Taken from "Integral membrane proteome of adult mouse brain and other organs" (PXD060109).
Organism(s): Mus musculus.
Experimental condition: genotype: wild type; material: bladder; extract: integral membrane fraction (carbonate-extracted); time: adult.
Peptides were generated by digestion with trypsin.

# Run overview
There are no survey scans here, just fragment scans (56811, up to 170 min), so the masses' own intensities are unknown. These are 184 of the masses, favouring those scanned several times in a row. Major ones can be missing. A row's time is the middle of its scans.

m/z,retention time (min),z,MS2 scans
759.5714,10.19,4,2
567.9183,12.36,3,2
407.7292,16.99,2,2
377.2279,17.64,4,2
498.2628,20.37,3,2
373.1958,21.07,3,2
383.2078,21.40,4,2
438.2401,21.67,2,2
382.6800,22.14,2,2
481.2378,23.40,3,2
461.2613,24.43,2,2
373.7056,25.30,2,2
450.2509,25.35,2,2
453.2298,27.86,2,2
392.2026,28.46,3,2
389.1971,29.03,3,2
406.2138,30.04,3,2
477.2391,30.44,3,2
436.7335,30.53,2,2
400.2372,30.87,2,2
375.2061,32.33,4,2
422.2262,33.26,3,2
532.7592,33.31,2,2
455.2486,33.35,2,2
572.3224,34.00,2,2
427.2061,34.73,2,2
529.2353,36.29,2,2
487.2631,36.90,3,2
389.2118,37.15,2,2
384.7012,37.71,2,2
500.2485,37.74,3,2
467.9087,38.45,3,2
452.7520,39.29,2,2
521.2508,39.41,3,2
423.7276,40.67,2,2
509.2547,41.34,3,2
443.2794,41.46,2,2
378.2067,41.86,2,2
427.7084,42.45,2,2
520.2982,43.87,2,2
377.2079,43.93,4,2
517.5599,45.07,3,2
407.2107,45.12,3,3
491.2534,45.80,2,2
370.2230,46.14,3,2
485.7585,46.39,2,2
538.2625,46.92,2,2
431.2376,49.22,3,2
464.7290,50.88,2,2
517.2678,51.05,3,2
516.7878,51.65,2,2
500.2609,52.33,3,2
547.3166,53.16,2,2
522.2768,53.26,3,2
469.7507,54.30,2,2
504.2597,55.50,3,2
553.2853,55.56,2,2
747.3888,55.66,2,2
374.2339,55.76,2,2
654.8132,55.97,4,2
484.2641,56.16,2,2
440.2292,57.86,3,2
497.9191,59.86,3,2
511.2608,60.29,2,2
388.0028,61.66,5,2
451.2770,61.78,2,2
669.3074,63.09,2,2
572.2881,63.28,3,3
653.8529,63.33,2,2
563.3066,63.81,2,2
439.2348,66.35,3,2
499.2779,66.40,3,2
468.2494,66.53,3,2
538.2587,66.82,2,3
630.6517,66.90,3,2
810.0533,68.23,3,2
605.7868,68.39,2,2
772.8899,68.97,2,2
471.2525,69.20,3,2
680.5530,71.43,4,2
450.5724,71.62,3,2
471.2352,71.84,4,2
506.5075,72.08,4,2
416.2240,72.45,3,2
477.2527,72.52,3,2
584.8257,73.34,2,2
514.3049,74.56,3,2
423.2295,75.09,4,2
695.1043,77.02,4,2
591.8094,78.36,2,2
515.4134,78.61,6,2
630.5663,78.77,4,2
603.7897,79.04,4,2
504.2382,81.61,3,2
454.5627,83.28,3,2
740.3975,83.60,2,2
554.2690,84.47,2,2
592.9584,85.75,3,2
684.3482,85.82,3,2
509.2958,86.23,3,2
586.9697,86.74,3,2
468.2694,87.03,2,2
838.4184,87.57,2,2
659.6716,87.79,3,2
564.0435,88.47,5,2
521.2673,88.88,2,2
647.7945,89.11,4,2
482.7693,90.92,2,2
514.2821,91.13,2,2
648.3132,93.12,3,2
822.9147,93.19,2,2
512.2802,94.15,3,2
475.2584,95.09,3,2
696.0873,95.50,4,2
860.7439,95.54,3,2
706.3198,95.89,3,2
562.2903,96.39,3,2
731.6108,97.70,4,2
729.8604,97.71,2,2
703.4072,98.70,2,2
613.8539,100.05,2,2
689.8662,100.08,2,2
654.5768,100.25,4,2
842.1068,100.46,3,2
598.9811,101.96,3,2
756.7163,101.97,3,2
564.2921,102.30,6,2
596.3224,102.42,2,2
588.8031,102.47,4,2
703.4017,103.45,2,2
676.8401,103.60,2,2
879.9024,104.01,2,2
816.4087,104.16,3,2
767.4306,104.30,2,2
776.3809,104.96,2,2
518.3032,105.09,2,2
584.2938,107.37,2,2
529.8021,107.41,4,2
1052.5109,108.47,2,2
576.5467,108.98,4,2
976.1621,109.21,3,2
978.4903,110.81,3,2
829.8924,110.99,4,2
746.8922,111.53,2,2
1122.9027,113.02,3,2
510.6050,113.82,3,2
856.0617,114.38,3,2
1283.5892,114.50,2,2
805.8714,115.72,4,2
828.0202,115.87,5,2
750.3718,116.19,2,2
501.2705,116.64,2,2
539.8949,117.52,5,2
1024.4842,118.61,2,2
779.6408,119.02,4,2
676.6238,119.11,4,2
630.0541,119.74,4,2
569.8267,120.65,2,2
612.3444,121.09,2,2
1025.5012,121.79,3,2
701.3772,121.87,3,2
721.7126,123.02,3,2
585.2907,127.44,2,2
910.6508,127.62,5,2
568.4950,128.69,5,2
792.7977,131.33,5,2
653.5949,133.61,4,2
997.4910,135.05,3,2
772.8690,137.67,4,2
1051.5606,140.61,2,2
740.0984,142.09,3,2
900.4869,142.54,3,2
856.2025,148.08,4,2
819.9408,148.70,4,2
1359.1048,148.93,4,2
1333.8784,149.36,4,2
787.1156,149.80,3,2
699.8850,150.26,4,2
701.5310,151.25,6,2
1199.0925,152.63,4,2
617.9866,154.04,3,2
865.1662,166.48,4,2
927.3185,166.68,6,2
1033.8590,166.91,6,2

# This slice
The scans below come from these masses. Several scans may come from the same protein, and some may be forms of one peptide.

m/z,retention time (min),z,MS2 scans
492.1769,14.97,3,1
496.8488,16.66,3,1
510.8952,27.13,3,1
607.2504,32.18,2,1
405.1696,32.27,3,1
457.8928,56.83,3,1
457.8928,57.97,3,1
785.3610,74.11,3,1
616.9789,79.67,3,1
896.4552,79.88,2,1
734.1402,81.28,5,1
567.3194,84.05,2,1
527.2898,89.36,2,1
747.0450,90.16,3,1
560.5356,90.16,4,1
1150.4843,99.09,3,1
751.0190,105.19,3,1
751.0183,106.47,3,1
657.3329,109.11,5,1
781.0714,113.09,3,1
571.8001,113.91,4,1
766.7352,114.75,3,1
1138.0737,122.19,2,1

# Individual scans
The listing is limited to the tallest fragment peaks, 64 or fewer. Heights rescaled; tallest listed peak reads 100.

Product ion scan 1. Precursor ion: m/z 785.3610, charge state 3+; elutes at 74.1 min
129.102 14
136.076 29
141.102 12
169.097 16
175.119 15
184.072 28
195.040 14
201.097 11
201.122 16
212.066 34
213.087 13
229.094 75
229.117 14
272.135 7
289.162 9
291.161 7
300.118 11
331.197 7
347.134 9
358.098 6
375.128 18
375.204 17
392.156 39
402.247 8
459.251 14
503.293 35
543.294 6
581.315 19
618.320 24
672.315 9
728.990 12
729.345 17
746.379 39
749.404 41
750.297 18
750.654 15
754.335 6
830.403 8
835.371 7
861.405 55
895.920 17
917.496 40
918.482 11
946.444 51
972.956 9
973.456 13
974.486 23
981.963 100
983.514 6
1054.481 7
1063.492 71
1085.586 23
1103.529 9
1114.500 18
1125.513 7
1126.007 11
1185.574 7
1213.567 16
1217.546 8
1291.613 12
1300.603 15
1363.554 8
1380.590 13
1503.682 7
First choice: NNYATMRPDSTEIDQDTINR (0.99)
Identified fragments: 136.08 = immonium Y, 175.12 = y1, 201.10 = a2, 212.07 = b2-NH3, 213.09 = int. PD, 229.09 = b2, 272.14 = y2-NH3, 289.16 = y2, 300.12 = int. PDS, 375.13 = b3-NH3, 392.16 = b3, 402.25 = y3, 503.29 = y4, 618.32 = y5, 746.38 = y6, 830.40 = y14(2+), 861.41 = y7, 895.92 = y15(2+), 946.44 = y16(2+), 972.96 = y17-H2O(2+), 973.46 = y17-NH3(2+), 974.49 = y8, 981.96 = y17(2+), 1054.48 = y18-H2O(2+), 1063.49 = y18(2+), 1103.53 = y9, 1291.61 = y11, 1363.55 = b12-NH3, 1380.59 = b12, 1503.68 = y13
Apparently also in the isolation window: VEEDEVRDAAVSPDLGAGGDAPAPAPAPAHTR, charge 4, m/z 785.38; its peaks: 229.12 = b2, 581.32 = y5, 749.40 = y7, 917.50 = y9, 1085.59 = y11, 1114.50 = b10, 1213.57 = b11, 1300.60 = b12

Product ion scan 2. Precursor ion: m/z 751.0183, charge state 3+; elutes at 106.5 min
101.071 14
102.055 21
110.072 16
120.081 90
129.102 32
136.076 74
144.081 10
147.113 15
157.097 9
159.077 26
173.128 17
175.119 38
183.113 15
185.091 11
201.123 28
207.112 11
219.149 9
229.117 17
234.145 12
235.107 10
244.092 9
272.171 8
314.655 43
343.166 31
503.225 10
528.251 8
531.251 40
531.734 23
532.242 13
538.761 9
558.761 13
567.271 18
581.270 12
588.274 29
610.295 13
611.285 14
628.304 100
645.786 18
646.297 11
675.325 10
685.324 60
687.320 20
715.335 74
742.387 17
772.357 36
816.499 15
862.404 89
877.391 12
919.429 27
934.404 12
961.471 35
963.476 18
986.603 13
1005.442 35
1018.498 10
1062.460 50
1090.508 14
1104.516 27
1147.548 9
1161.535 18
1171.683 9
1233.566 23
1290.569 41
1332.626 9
First choice: YGGLHFSD(+57.02)QVEVFSPPGSDR (0.70)
Identified fragments: 101.07 = immonium Q, 102.06 = immonium E, 110.07 = immonium H, 120.08 = immonium F, 136.08 = immonium Y, 157.10 = int. SP-CO, 175.12 = y1, 185.09 = int. SP, 201.12 = int. VE-CO, 207.11 = int. FS-CO, 229.12 = int. VE, 235.11 = int. FS, 314.66 = y6(2+), 528.25 = b5, 531.25 = y5, 531.73 = b9(2+), 581.27 = b10(2+), 610.30 = y6-H2O, 628.30 = y6, 645.79 = b11(2+), 675.33 = b6, 715.34 = y7, 862.40 = y8, 934.40 = b8, 961.47 = y9, 1062.46 = b9, 1090.51 = y10, 1161.54 = b10, 1290.57 = b11

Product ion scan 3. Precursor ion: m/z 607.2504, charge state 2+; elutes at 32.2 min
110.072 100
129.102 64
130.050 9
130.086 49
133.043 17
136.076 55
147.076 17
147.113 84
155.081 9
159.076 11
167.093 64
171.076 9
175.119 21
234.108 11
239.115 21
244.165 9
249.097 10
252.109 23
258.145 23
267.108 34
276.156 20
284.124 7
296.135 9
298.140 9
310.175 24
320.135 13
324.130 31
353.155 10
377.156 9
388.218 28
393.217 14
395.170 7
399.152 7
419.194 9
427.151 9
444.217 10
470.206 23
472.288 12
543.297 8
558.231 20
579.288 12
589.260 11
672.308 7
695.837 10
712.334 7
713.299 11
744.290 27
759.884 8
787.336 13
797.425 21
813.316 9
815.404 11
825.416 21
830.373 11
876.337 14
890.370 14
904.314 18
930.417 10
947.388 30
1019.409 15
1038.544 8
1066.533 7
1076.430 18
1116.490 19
First choice: H(+57.02)EAYGEC(+57.02)YK (0.35); alternatively HE(+57.02)AYGEC(+57.02)YK (0.15); alternatively HEAYGE(+57.02)C(+57.02)YK (0.10); alternatively (+57.02)-HEAYGEC(+57.02)YK (0.05)
Same sequence; the site is what is uncertain.
Identified fragments for the first candidate: 110.07 = immonium H, 129.10 = y1-H2O, 130.09 = y1-NH3, 133.04 = immonium C(cam), 136.08 = immonium Y, 147.11 = y1, 167.09 = a1, 296.14 = a2, 310.18 = y2, 324.13 = b2, 377.16 = b3-H2O, 395.17 = b3, 470.21 = y3, 558.23 = b4, 744.29 = b6, 890.37 = y7, 904.31 = b7, 1019.41 = y8

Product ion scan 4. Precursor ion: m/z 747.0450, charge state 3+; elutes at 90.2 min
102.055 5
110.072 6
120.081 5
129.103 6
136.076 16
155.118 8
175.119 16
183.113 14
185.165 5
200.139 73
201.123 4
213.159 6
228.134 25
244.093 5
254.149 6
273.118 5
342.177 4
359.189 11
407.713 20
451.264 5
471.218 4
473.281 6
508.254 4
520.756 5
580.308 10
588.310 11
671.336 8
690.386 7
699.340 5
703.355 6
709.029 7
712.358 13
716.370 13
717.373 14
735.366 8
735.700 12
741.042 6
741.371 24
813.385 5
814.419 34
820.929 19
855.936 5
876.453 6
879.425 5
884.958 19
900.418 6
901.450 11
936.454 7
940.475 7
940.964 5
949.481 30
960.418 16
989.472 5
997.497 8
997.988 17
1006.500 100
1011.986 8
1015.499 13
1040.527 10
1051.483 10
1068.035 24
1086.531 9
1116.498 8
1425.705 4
First choice: NLNEQGLRDIANSPHELYR (0.99)
Identified fragments: 102.06 = immonium E, 110.07 = immonium H, 136.08 = immonium Y, 175.12 = y1, 200.14 = a2, 228.13 = b2, 244.09 = int. NE, 273.12 = int. ANS, 342.18 = b3, 359.19 = y5(2+), 407.71 = y6(2+), 451.26 = y3, 471.22 = b4, 508.25 = y8(2+), 520.76 = b9(2+), 580.31 = y4, 671.34 = y17(3+), 709.03 = y18(3+), 717.37 = y5, 741.04 = parent-H2O(3+), 741.37 = parent-NH3(3+), 814.42 = y6, 820.93 = y14(2+), 876.45 = y15-NH3(2+), 884.96 = y15(2+), 901.45 = y7, 940.48 = y16-H2O(2+), 940.96 = y16-NH3(2+), 949.48 = y16(2+), 997.50 = y8-H2O, 997.99 = y17-NH3(2+), 1006.50 = y17(2+), 1015.50 = y8, 1086.53 = y9, 1425.71 = b13

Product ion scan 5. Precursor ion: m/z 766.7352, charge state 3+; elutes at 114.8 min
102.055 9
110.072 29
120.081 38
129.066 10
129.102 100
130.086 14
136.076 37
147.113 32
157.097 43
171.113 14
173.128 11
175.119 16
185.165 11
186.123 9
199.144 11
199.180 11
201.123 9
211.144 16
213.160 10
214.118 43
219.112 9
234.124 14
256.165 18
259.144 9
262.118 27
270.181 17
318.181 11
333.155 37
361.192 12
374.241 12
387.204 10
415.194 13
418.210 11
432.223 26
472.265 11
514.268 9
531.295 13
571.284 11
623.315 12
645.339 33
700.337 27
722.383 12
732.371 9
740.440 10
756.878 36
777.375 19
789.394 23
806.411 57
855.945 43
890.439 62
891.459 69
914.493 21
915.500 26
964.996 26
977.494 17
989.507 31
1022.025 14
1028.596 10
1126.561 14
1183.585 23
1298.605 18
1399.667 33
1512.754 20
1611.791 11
First choice: GVVNFAVVITDGHVTGSPC(+71.04)GGIK (0.75)
Identified fragments: 110.07 = immonium H, 120.08 = immonium F, 129.10 = a2, 130.09 = y1-NH3, 147.11 = y1, 157.10 = b2, 171.11 = int. AV, 173.13 = int. VT-CO, 185.17 = int. VI-CO, 186.12 = int. VN-CO, 199.14 = int. VV, 201.12 = int. VT, 213.16 = int. VI, 214.12 = int. VN, 219.11 = int. FA, 234.12 = int. NF-CO, 256.17 = b3, 262.12 = int. NF, 270.18 = int. AVV, 318.18 = int. FAV, 333.16 = int. NFA, 374.24 = y4, 432.22 = int. VNFA, 571.28 = b6-NH3, 645.34 = y6, 700.34 = y14(2+), 732.37 = y7, 756.88 = y15(2+), 789.39 = y8, 806.41 = y16(2+), 855.95 = y17(2+), 890.44 = y9, 891.46 = y18(2+), 965.00 = y19(2+), 989.51 = y10, 1022.03 = y20(2+), 1126.56 = y11, 1183.59 = y12, 1298.61 = y13, 1399.67 = y14, 1512.75 = y15, 1611.79 = y16

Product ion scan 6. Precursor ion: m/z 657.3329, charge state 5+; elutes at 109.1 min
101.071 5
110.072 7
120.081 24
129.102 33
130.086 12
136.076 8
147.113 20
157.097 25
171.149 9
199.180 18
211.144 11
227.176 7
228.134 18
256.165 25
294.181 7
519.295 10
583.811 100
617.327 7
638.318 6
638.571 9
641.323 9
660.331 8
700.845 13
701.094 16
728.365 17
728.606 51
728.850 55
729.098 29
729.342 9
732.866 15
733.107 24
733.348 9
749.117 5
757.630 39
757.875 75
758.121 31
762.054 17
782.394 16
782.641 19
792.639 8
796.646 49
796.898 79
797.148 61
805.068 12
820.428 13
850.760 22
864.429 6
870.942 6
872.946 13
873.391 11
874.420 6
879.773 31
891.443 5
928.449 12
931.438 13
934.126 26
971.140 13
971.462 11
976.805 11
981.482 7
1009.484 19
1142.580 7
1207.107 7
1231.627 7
First choice: VGVVQYSHEGTFEAIRLDDERVNSLSSFK (0.99)
Identified fragments: 101.07 = immonium Q, 110.07 = immonium H, 120.08 = immonium F, 129.10 = a2, 130.09 = y1-NH3, 136.08 = immonium Y, 147.11 = y1, 157.10 = b2, 256.17 = b3, 294.18 = y2, 519.30 = y9(2+), 583.81 = y10(2+), 617.33 = y16(3+), 641.32 = y11(2+), 762.05 = y20(3+), 782.39 = y7, 805.07 = y21(3+), 850.76 = y22(3+), 864.43 = y8-NH3, 879.77 = y23(3+), 934.13 = y24(3+), 976.81 = y25(3+), 981.48 = b9-H2O, 1142.58 = y20(2+), 1207.11 = y21(2+)

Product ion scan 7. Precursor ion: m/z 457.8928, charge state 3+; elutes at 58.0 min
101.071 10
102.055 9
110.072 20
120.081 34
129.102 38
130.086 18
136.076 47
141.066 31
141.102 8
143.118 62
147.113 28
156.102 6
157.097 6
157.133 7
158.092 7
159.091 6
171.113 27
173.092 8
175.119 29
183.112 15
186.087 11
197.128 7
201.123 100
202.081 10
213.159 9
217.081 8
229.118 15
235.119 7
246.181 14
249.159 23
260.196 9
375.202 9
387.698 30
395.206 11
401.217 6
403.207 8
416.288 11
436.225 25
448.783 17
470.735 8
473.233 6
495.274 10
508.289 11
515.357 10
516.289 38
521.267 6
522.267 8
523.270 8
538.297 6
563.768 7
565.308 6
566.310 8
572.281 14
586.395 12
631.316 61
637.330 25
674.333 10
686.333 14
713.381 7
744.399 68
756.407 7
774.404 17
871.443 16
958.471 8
First choice: no peptide assigned

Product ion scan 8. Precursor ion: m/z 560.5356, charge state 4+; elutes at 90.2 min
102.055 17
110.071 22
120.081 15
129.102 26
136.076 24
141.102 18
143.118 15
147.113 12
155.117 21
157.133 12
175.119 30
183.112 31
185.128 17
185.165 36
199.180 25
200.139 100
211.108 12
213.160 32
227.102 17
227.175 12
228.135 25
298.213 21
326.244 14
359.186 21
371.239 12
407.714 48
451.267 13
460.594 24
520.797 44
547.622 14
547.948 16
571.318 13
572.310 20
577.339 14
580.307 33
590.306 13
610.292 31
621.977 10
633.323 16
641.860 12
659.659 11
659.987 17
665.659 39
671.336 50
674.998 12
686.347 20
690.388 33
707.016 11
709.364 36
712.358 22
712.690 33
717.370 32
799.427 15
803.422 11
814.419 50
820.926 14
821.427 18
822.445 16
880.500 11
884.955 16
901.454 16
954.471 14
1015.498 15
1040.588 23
The same neutral mass as scan 4, in a different charge state and at about the same time. Shared peaks include that scan's y5(2+), y6, y6(2+), y7, y8, y14(2+), y15(2+) and y17(3+).
First choice: NLNEQGLRDIANSPHELYR (0.99)
Identified fragments: 102.06 = immonium E, 110.07 = immonium H, 136.08 = immonium Y, 175.12 = y1, 200.14 = a2, 211.11 = b2-NH3, 228.14 = b2, 359.19 = y5(2+), 407.71 = y6(2+), 451.27 = y3, 547.62 = y14(3+), 580.31 = y4, 590.31 = y15(3+), 633.32 = y16(3+), 671.34 = y17(3+), 717.37 = y5, 814.42 = y6, 820.93 = y14(2+), 821.43 = y14(2+) iso1, 884.96 = y15(2+), 901.45 = y7, 1015.50 = y8

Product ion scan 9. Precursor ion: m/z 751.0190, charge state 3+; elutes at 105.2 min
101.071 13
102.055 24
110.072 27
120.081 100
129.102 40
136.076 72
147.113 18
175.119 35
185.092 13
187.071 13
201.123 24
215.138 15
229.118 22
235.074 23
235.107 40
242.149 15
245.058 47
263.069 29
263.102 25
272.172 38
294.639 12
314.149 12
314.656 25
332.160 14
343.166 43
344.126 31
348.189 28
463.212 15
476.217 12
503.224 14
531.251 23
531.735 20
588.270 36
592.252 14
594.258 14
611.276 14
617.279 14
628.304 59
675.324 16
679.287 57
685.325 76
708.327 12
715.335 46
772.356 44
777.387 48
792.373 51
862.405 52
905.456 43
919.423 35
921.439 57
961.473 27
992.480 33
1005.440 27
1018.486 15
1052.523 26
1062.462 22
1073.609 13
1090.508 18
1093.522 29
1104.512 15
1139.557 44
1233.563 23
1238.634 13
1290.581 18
First choice: YGGLHFSDQVEVFSPPGSD(+57.02)R (0.35); alternatively YGGLHFSD(+57.02)QVEVFSPPGSDR (0.15); alternatively YGGLHFSDQVE(+57.02)VFSPPGSDR (0.15)
Same sequence; the site is what is uncertain.
Identified fragments for the first candidate: 101.07 = immonium Q, 102.06 = immonium E, 110.07 = immonium H, 120.08 = immonium F, 136.08 = immonium Y, 175.12 = y1, 294.64 = y5(2+), 314.15 = int. FSP-H2O, 332.16 = int. FSP, 343.17 = y6(2+), 503.22 = b9(2+), 588.27 = y5, 617.28 = b11(2+), 675.32 = b6, 685.33 = y6, 772.36 = y7, 862.41 = y15(2+), 919.42 = y8, 1005.44 = b9, 1018.49 = y9, 1104.51 = b10

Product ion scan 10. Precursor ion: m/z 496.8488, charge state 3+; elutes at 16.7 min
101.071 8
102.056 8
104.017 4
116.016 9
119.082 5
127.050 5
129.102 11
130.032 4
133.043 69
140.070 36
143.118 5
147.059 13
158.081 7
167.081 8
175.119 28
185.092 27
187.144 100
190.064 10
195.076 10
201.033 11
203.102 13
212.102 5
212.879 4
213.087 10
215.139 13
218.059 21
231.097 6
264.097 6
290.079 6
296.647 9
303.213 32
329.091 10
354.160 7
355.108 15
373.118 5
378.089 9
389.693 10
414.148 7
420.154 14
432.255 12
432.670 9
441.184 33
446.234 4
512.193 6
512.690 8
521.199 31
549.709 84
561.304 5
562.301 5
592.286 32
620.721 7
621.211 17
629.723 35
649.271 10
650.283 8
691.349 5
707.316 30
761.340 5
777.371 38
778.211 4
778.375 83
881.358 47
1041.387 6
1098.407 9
First choice: ETC(+57.02)GC(+57.02)C(+71.04)DC(+57.02)EKR (0.90)
Identified fragments: 102.06 = a1, 133.04 = immonium C(cam), 175.12 = y1, 190.06 = int. C(+57.02)G-CO, 203.10 = a2, 213.09 = b2-H2O, 218.06 = int. C(+57.02)G, 231.10 = b2, 290.08 = int. C(+71.04)D, 296.65 = y4(2+), 303.21 = y2, 354.16 = y5(2+), 373.12 = b3-H2O, 378.09 = int. C(+57.02)GC(+57.02), 420.15 = y9(3+), 432.26 = y3, 432.67 = y6-NH3(2+), 441.18 = y6(2+), 512.19 = y7-H2O(2+), 512.69 = y7-NH3(2+), 521.20 = y7(2+), 549.71 = y8(2+), 592.29 = y4, 620.72 = y9-H2O(2+), 621.21 = y9-NH3(2+), 629.72 = y9(2+), 707.32 = y5, 881.36 = y6, 1041.39 = y7, 1098.41 = y8

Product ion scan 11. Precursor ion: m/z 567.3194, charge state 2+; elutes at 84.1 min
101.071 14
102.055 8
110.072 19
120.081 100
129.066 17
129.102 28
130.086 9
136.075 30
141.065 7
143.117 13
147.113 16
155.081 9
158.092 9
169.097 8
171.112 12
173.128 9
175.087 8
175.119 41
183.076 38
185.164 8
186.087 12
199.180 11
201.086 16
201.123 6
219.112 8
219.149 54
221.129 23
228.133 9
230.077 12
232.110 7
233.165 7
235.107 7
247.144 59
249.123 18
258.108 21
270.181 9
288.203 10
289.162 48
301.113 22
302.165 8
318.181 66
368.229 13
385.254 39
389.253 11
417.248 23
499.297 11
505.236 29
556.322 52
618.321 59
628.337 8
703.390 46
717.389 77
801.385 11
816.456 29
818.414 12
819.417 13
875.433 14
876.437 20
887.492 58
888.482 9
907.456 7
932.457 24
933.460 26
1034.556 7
First choice: unknown

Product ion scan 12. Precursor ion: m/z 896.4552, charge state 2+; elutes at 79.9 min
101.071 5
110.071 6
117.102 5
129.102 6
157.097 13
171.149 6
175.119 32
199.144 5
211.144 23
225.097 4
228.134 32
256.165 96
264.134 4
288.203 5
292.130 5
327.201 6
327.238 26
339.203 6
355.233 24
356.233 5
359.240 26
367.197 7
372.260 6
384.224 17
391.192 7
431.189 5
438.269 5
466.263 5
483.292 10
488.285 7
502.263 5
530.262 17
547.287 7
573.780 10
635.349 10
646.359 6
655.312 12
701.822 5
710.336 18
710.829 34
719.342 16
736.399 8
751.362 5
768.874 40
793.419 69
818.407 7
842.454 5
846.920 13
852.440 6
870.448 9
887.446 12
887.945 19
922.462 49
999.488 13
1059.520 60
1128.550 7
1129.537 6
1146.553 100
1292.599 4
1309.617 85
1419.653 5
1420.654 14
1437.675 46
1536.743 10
First choice: VGVVQYSHEGTFEAIR (0.99)
Identified fragments: 101.07 = immonium Q, 110.07 = immonium H, 129.10 = a2, 157.10 = b2, 171.15 = int. VV-CO, 175.12 = y1, 199.14 = int. VV, 225.10 = int. SH, 228.13 = int. VQ, 256.17 = b3, 264.13 = int. QY-CO, 288.20 = y2, 292.13 = int. QY, 327.20 = int. VVQ, 327.24 = a4, 355.23 = b4, 359.24 = y3, 384.22 = int. GVVQ, 466.26 = b5-NH3, 483.29 = b5, 488.29 = y4, 530.26 = y9(2+), 573.78 = y10(2+), 635.35 = y5, 646.36 = b6, 655.31 = y11(2+), 710.34 = y12-H2O(2+), 710.83 = y12-NH3(2+), 719.34 = y12(2+), 736.40 = y6, 768.87 = y13(2+), 793.42 = y7, 818.41 = y14(2+), 842.45 = a8, 846.92 = y15(2+), 852.44 = b8-H2O, 870.45 = b8, 887.45 = parent-H2O(2+), 887.95 = parent-NH3(2+), 922.46 = y8, 999.49 = b9, 1059.52 = y9, 1128.55 = y10-H2O, 1146.55 = y10, 1292.60 = y11-NH3, 1309.62 = y11, 1419.65 = y12-H2O, 1420.65 = y12-NH3, 1437.68 = y12, 1536.74 = y13

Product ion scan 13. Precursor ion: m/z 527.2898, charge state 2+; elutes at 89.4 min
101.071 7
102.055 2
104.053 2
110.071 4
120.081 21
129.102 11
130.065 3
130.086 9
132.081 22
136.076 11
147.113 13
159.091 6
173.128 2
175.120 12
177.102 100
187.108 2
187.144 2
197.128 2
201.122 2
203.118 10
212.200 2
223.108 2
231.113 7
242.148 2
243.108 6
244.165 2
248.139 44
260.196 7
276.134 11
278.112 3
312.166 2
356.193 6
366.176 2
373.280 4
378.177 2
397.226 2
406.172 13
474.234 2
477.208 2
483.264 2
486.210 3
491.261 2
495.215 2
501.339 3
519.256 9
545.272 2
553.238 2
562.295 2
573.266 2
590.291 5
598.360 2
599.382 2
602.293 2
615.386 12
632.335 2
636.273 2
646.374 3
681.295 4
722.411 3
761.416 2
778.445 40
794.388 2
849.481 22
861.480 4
First choice: (+57.02)-FAYNQLIK (0.85)
Identified fragments: 101.07 = immonium Q, 120.08 = immonium F, 129.10 = y1-H2O, 130.09 = y1-NH3, 136.08 = immonium Y, 147.11 = y1, 177.10 = a1, 242.15 = int. QL, 243.11 = int. NQ, 248.14 = a2, 260.20 = y2, 276.13 = b2, 278.11 = int. YN, 356.19 = int. NQL, 373.28 = y3, 406.17 = int. YNQ, 477.21 = int. AYNQ, 501.34 = y4, 519.26 = int. YNQL, 553.24 = b4, 598.36 = y5-NH3, 615.39 = y5, 681.30 = b5, 761.42 = y6-NH3, 778.45 = y6, 794.39 = b6, 849.48 = y7

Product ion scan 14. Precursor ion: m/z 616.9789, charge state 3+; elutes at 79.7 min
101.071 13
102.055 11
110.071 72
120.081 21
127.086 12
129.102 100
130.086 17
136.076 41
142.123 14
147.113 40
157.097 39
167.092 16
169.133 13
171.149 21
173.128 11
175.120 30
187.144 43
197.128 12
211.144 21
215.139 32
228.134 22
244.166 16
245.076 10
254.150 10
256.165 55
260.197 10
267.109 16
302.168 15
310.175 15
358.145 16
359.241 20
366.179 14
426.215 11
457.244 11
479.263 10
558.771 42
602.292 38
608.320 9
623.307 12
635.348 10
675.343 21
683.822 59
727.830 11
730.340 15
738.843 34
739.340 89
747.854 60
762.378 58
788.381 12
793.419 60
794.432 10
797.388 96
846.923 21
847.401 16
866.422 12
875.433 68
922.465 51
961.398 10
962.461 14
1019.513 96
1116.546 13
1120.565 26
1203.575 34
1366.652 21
Relative to scan 12, the neutral mass is about 57.02 Da heavier. Recurring here: scan 12's b2, b3, y1, y3, y5, y7 and y8. Moved by the same mass, divided by the ion's charge: that scan's y9 to 1116.55, y9(2+) to 558.77, y10 to 1203.58, y10(2+) to 602.29, y11 to 1366.65.
First choice: VGVVQYSH(+57.02)EGTFEAIR (0.90)
Identified fragments: 101.07 = immonium Q, 102.06 = immonium E, 110.07 = immonium H, 120.08 = immonium F, 129.10 = a2, 136.08 = immonium Y, 157.10 = b2, 175.12 = y1, 228.13 = int. VQ, 256.17 = b3, 359.24 = y3, 558.77 = y9(2+), 602.29 = y10(2+), 635.35 = y5, 683.82 = y11(2+), 738.84 = y12-H2O(2+), 739.34 = y12-NH3(2+), 747.85 = y12(2+), 788.38 = y13-H2O(2+), 793.42 = y7, 797.39 = y13(2+), 846.92 = y14(2+), 866.42 = y15-H2O(2+), 875.43 = y15(2+), 922.47 = y8, 1116.55 = y9, 1203.58 = y10, 1366.65 = y11

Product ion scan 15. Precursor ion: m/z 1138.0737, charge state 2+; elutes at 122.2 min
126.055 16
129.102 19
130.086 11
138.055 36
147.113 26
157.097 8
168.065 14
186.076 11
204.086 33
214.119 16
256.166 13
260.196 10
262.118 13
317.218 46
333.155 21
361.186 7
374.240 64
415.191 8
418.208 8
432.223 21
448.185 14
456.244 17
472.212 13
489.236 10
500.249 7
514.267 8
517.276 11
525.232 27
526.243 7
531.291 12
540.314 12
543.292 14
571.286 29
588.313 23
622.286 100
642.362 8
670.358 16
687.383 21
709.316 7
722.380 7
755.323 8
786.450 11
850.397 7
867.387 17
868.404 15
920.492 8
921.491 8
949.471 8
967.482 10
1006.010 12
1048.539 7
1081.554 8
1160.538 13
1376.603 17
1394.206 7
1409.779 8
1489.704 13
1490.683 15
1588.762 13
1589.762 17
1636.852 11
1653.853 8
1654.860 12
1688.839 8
First choice: GVVNFAVVITDGHVTGSPC(+47.98)GGIK (0.90)
Identified fragments: 129.10 = a2, 130.09 = y1-NH3, 147.11 = y1, 157.10 = b2, 214.12 = int. VN, 256.17 = b3, 260.20 = y2, 262.12 = int. NF, 317.22 = y3, 333.16 = int. NFA, 361.19 = int. VNF, 374.24 = y4, 432.22 = int. VNFA, 500.25 = b5-NH3, 517.28 = b5, 525.23 = y5, 571.29 = b6-NH3, 588.31 = b6, 622.29 = y6, 670.36 = b7-NH3, 687.38 = b7, 709.32 = y7, 786.45 = b8, 867.39 = y9, 1160.54 = y12, 1376.60 = y14, 1489.70 = y15, 1588.76 = y16, 1589.76 = y16 iso1, 1653.85 = b17, 1654.86 = b17 iso1

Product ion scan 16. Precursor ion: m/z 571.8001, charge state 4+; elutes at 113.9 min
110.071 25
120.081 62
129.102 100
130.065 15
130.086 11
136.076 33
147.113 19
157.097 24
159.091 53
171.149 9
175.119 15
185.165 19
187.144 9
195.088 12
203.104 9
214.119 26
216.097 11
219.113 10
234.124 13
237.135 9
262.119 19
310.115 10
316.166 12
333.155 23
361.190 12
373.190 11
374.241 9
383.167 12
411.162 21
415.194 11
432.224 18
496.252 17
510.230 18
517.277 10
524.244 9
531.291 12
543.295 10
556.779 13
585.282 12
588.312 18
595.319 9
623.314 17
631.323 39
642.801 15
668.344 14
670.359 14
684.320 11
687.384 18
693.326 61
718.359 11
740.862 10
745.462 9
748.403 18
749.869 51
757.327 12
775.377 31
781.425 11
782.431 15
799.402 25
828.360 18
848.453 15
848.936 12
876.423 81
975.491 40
Against scan 15, this peptide measures about 9.04 Da heavier. The peaks in common include scan 15's b2, b5, b6, b7, y1 and y4. Shifted by that mass: scan 15's y6 to 631.32, y7 to 718.36, y9 to 876.42.
First choice: GVVNFAVVITDGHVTGSPC(+57.02)GGIK (0.99)
Identified fragments: 110.07 = immonium H, 120.08 = immonium F, 129.10 = a2, 130.09 = y1-NH3, 147.11 = y1, 157.10 = b2, 195.09 = int. GH, 214.12 = int. VN, 219.11 = int. FA, 234.12 = int. NF-CO, 237.14 = int. HV, 262.12 = int. NF, 310.12 = int. DGH, 316.17 = y6(2+), 333.16 = int. NFA, 374.24 = y4, 411.16 = int. TDGH, 432.22 = int. VNFA, 517.28 = b5, 556.78 = y11(2+), 588.31 = b6, 631.32 = y6, 642.80 = y13(2+), 670.36 = b7-NH3, 684.32 = y14-H2O(2+), 687.38 = b7, 693.33 = y14(2+), 718.36 = y7, 740.86 = y15-H2O(2+), 749.87 = y15(2+), 775.38 = y8, 799.40 = y16(2+), 848.94 = y17(2+), 876.42 = y9, 975.49 = y10

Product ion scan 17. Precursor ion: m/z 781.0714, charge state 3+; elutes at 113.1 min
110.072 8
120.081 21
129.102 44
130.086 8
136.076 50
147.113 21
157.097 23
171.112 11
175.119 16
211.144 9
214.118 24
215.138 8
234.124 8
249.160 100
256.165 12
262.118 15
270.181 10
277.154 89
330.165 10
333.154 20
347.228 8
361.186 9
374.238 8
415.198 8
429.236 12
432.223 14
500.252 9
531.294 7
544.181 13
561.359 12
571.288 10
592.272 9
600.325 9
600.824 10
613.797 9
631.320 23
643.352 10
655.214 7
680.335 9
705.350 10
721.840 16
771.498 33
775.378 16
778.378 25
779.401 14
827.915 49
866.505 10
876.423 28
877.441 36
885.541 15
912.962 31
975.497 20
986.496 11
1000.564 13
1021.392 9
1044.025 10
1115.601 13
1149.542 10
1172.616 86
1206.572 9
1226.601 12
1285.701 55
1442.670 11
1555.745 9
Against scan 16, this peptide measures about 57.02 Da heavier. Recurring here: that scan's b2, y1, y4, y6, y8, y9 and y10. Shifted by that mass, divided by the ion's charge: that scan's y14(2+) to 721.84, y15(2+) to 778.38, y16(2+) to 827.92, y17(2+) to 877.44.
First choice: GVVNFAVVITDGH(+57.02)VTGSPC(+57.02)GGIK (0.70)
Identified fragments: 110.07 = immonium H, 120.08 = immonium F, 129.10 = a2, 130.09 = y1-NH3, 147.11 = y1, 157.10 = b2, 171.11 = int. AV, 214.12 = int. VN, 215.14 = int. IT, 234.12 = int. NF-CO, 256.17 = b3, 262.12 = int. NF, 270.18 = int. AVV, 330.17 = int. ITD, 333.15 = int. NFA, 361.19 = int. VNF, 374.24 = y4, 429.24 = int. VITD, 432.22 = int. VNFA, 500.25 = b5-NH3, 571.29 = b6-NH3, 613.80 = y12(2+), 631.32 = y6, 721.84 = y14(2+), 775.38 = y8, 778.38 = y15(2+), 827.92 = y16(2+), 876.42 = y9, 877.44 = y17(2+), 912.96 = y18(2+), 975.50 = y10, 986.50 = y19(2+), 1000.56 = b10, 1115.60 = b11, 1172.62 = b12, 1226.60 = y12, 1442.67 = y14, 1555.75 = y15

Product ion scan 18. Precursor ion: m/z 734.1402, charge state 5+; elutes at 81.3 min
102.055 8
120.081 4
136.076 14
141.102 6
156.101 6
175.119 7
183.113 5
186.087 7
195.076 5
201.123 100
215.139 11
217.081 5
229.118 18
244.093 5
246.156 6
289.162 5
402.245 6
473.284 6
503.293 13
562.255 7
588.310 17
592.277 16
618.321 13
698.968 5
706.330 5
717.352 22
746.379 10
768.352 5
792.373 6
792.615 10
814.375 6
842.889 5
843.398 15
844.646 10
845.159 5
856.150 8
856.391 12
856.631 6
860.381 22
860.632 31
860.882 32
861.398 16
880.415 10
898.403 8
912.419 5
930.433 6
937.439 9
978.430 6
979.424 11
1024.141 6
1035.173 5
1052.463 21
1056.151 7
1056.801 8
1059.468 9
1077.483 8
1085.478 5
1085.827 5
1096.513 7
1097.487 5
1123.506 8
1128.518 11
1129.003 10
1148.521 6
First choice: DIANSPHELYRN(+0.98)NYATM(+15.99)RPDSTEIDQDTINR (0.35); alternatively DIAN(+0.98)SPHELYRNNYATM(+15.99)RPDSTEIDQDTINR (0.25); alternatively DIAN(+0.98)SPHELYRNNYATMRP(+15.99)DSTEIDQDTINR (0.10); alternatively DIANSPHELYRNN(+0.98)YATM(+15.99)RPDSTEIDQDTINR (0.10)
Same sequence; the site is what is uncertain.
Identified fragments for the first candidate: 102.06 = immonium E, 136.08 = immonium Y, 175.12 = y1, 201.12 = a2, 229.12 = b2, 289.16 = y2, 402.25 = y3, 503.29 = y4, 562.26 = b10-NH3(2+), 618.32 = y5, 706.33 = b12(2+), 746.38 = y6, 843.40 = y7-H2O, 861.40 = y7, 880.42 = b15(2+), 898.40 = b23(3+), 1056.15 = y26(3+), 1096.51 = y19-CH4SO(2+), 1123.51 = b10-NH3, 1128.52 = y19(2+)

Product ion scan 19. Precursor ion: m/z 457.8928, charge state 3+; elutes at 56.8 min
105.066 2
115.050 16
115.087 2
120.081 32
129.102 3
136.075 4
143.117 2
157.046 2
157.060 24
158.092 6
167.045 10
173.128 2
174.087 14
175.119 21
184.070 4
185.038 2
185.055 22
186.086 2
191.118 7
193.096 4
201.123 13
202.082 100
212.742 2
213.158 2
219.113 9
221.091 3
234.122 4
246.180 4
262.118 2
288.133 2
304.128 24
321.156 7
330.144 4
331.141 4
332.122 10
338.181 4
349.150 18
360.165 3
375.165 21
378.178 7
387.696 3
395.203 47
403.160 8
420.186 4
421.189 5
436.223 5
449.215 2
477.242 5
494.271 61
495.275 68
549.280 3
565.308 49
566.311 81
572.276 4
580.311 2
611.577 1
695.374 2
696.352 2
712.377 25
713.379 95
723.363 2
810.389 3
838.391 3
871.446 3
First choice: DIANSPH(+57.02)ELYR (0.40)
Identified fragments: 136.08 = immonium Y, 158.09 = y1-NH3, 175.12 = y1, 201.12 = a2, 321.16 = y2-NH3, 338.18 = y2, 387.70 = y5(2+), 436.22 = y6(2+), 572.28 = y9(2+), 580.31 = y4, 871.45 = y6

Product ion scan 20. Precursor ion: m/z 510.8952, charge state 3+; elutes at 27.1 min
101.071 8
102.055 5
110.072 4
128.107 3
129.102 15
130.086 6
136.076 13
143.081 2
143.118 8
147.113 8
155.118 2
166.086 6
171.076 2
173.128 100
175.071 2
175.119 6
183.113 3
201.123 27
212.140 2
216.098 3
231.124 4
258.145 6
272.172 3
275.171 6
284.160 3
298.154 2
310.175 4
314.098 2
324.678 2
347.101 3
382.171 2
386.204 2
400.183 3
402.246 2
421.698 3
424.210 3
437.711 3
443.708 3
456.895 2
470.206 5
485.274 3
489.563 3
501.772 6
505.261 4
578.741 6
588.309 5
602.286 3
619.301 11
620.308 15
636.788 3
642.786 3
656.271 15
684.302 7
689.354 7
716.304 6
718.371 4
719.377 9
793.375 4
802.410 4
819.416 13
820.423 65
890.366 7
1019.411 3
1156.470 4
First choice: VM(+15.99)KHEAYGEC(+57.02)YK (0.99)
Identified fragments: 102.06 = immonium E, 110.07 = immonium H, 129.10 = y1-H2O, 130.09 = y1-NH3, 136.08 = immonium Y, 147.11 = y1, 183.11 = b2-CH4SO, 310.18 = y2, 470.21 = y3, 489.56 = parent-CH4SO(3+), 578.74 = y9(2+), 642.79 = y10(2+), 656.27 = y5, 684.30 = y11-CH4SO(2+), 716.30 = y11(2+), 890.37 = y7, 1019.41 = y8, 1156.47 = y9
Apparently also in the isolation window: TVTVNTEQK, charge 2, m/z 510.27; its peaks: 201.12 = b2, 275.17 = y2, 505.26 = y4, 619.30 = y5, 718.37 = y6, 819.42 = y7

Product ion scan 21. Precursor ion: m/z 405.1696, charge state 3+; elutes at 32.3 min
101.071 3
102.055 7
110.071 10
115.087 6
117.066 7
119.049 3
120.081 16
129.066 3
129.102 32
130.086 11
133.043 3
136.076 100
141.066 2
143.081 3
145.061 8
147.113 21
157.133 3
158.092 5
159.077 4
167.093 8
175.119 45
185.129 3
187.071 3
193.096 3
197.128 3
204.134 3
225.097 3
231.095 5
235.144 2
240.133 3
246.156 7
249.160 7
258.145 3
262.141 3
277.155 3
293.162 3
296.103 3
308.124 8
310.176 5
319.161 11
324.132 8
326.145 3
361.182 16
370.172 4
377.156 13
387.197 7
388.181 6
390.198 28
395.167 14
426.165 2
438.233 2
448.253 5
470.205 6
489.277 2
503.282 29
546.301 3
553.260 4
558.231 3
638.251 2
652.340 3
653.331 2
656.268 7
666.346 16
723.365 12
First choice: H(+57.02)EAYGEC(+57.02)YK (0.30); alternatively (+57.02)-HEAYGEC(+57.02)YK (0.30); alternatively HE(+57.02)AYGEC(+57.02)YK (0.15)
Same sequence; the site is what is uncertain.
Identified fragments for the first candidate: 102.06 = immonium E, 110.07 = immonium H, 129.10 = y1-H2O, 130.09 = y1-NH3, 133.04 = immonium C(cam), 136.08 = immonium Y, 147.11 = y1, 167.09 = a1, 310.18 = y2, 324.13 = b2, 377.16 = b3-H2O, 395.17 = b3, 470.21 = y3, 558.23 = b4, 638.25 = y5-H2O, 656.27 = y5

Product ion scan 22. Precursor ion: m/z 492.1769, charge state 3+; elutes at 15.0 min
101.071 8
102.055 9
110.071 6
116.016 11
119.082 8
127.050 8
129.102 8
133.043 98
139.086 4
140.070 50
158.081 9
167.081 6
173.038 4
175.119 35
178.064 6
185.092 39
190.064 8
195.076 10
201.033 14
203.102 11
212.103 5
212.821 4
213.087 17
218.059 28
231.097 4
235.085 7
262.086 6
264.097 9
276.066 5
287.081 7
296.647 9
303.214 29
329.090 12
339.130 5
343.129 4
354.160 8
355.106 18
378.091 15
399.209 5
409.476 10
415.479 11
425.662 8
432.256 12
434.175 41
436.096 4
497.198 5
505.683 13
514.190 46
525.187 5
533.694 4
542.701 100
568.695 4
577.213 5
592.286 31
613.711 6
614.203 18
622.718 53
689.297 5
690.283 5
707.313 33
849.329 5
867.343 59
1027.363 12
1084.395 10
Against scan 10, this peptide measures about 14.02 Da lighter. Recurring here: that scan's b2, y1, y2, y3, y4, y4(2+), y5 and y5(2+). Shifted by that mass, divided by the ion's charge: that scan's y6 to 867.34, y6(2+) to 434.18, y7(2+) to 514.19, y8 to 1084.40, y8(2+) to 542.70.
First choice: ETC(+57.02)GC(+57.02)C(+57.02)DC(+57.02)EKR (0.99)
Identified fragments: 102.06 = a1, 133.04 = immonium C(cam), 175.12 = y1, 190.06 = int. C(+57.02)G-CO, 203.10 = a2, 213.09 = b2-H2O, 218.06 = int. C(+57.02)G, 231.10 = b2, 262.09 = int. TC(+57.02), 276.07 = int. C(+57.02)D, 296.65 = y4(2+), 303.21 = y2, 354.16 = y5(2+), 378.09 = int. C(+57.02)GC(+57.02), 415.48 = y9(3+), 425.66 = y6-NH3(2+), 432.26 = y3, 434.18 = y6(2+), 436.10 = int. C(+57.02)C(+57.02)D, 514.19 = y7(2+), 533.69 = y8-H2O(2+), 542.70 = y8(2+), 592.29 = y4, 613.71 = y9-H2O(2+), 614.20 = y9-NH3(2+), 622.72 = y9(2+), 689.30 = y5-H2O, 690.28 = y5-NH3, 707.31 = y5, 849.33 = y6-H2O, 867.34 = y6, 1084.40 = y8

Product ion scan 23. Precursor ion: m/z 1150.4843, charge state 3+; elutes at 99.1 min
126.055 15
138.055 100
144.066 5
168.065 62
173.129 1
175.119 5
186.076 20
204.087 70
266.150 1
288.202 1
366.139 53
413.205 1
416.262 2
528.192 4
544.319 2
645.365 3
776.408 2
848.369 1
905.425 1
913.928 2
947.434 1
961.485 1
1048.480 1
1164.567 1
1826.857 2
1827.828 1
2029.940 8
First choice: GTFTDC(+57.02)ALAN(+1622.58)MTQQIR (0.90)
Identified fragments: 138.06 = oxonium HexNAc fragment, 144.07 = oxonium HexNAc fragment, 168.07 = oxonium HexNAc-2H2O, 175.12 = y1, 186.08 = oxonium HexNAc-H2O, 204.09 = oxonium HexNAc, 288.20 = y2, 366.14 = oxonium HexHexNAc, 416.26 = y3, 528.19 = oxonium Hex2HexNAc, 544.32 = y4, 645.37 = y5, 776.41 = y6, 848.37 = b8-H2O, 913.93 = Y0(2+), 961.49 = y8, 1826.86 = Y0, 2029.94 = Y1

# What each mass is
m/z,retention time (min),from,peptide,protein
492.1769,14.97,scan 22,ETC(+57.02)GC(+57.02)C(+57.02)DC(+57.02)EKR,Col6a2
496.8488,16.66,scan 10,ETC(+57.02)GC(+57.02)C(+71.04)DC(+57.02)EKR,Col6a2
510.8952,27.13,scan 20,VM(+15.99)KHEAYGEC(+57.02)YK,Col6a2
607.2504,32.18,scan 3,H(+57.02)EAYGEC(+57.02)YK (only a guess),"Col6a2, if the peptide is right"
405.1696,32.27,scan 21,H(+57.02)EAYGEC(+57.02)YK (only a guess),"Col6a2, if the peptide is right"
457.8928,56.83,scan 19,DIANSPH(+57.02)ELYR (only a guess),"Col6a2, if the peptide is right"
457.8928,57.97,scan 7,unassigned,-
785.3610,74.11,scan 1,NNYATMRPDSTEIDQDTINR,Col6a2
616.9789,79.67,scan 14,VGVVQYSH(+57.02)EGTFEAIR,Col6a2
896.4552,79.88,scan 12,VGVVQYSHEGTFEAIR,Col6a2
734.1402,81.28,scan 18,DIANSPHELYRN(+0.98)NYATM(+15.99)RPDSTEIDQDTINR (site uncertain),Col6a2
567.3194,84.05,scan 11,unassigned,-
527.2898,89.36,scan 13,(+57.02)-FAYNQLIK,Col6a2
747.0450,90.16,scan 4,NLNEQGLRDIANSPHELYR,Col6a2
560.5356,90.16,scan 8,NLNEQGLRDIANSPHELYR,Col6a2
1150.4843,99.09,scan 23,GTFTDC(+57.02)ALAN(+1622.58)MTQQIR,Col6a2
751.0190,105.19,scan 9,YGGLHFSDQVEVFSPPGSD(+57.02)R (only a guess),"Col6a2, if the peptide is right"
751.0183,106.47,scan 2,YGGLHFSD(+57.02)QVEVFSPPGSDR (uncertain),"Col6a2, if the peptide is right"
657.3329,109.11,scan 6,VGVVQYSHEGTFEAIRLDDERVNSLSSFK,Col6a2
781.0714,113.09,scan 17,GVVNFAVVITDGH(+57.02)VTGSPC(+57.02)GGIK (uncertain),"Col6a2, if the peptide is right"
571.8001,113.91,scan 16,GVVNFAVVITDGHVTGSPC(+57.02)GGIK,Col6a2
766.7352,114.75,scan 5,GVVNFAVVITDGHVTGSPC(+71.04)GGIK (uncertain),"Col6a2, if the peptide is right"
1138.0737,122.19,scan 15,GVVNFAVVITDGHVTGSPC(+47.98)GGIK,Col6a2

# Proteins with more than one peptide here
- Scans 1, 4, 6, 8, 10, 12, 13, 14, 15, 16, 18, 20, 22 and 23: 10 peptides of Collagen alpha-2(VI) chain (Col6a2, Q02788). These scans cover residues 146-161, 167-189, 210-248, 252-263, 615-625, 675-703 and 724-731 of its 1034 residues. Scans 2, 3, 5, 9, 17, 19 and 21 may belong here too.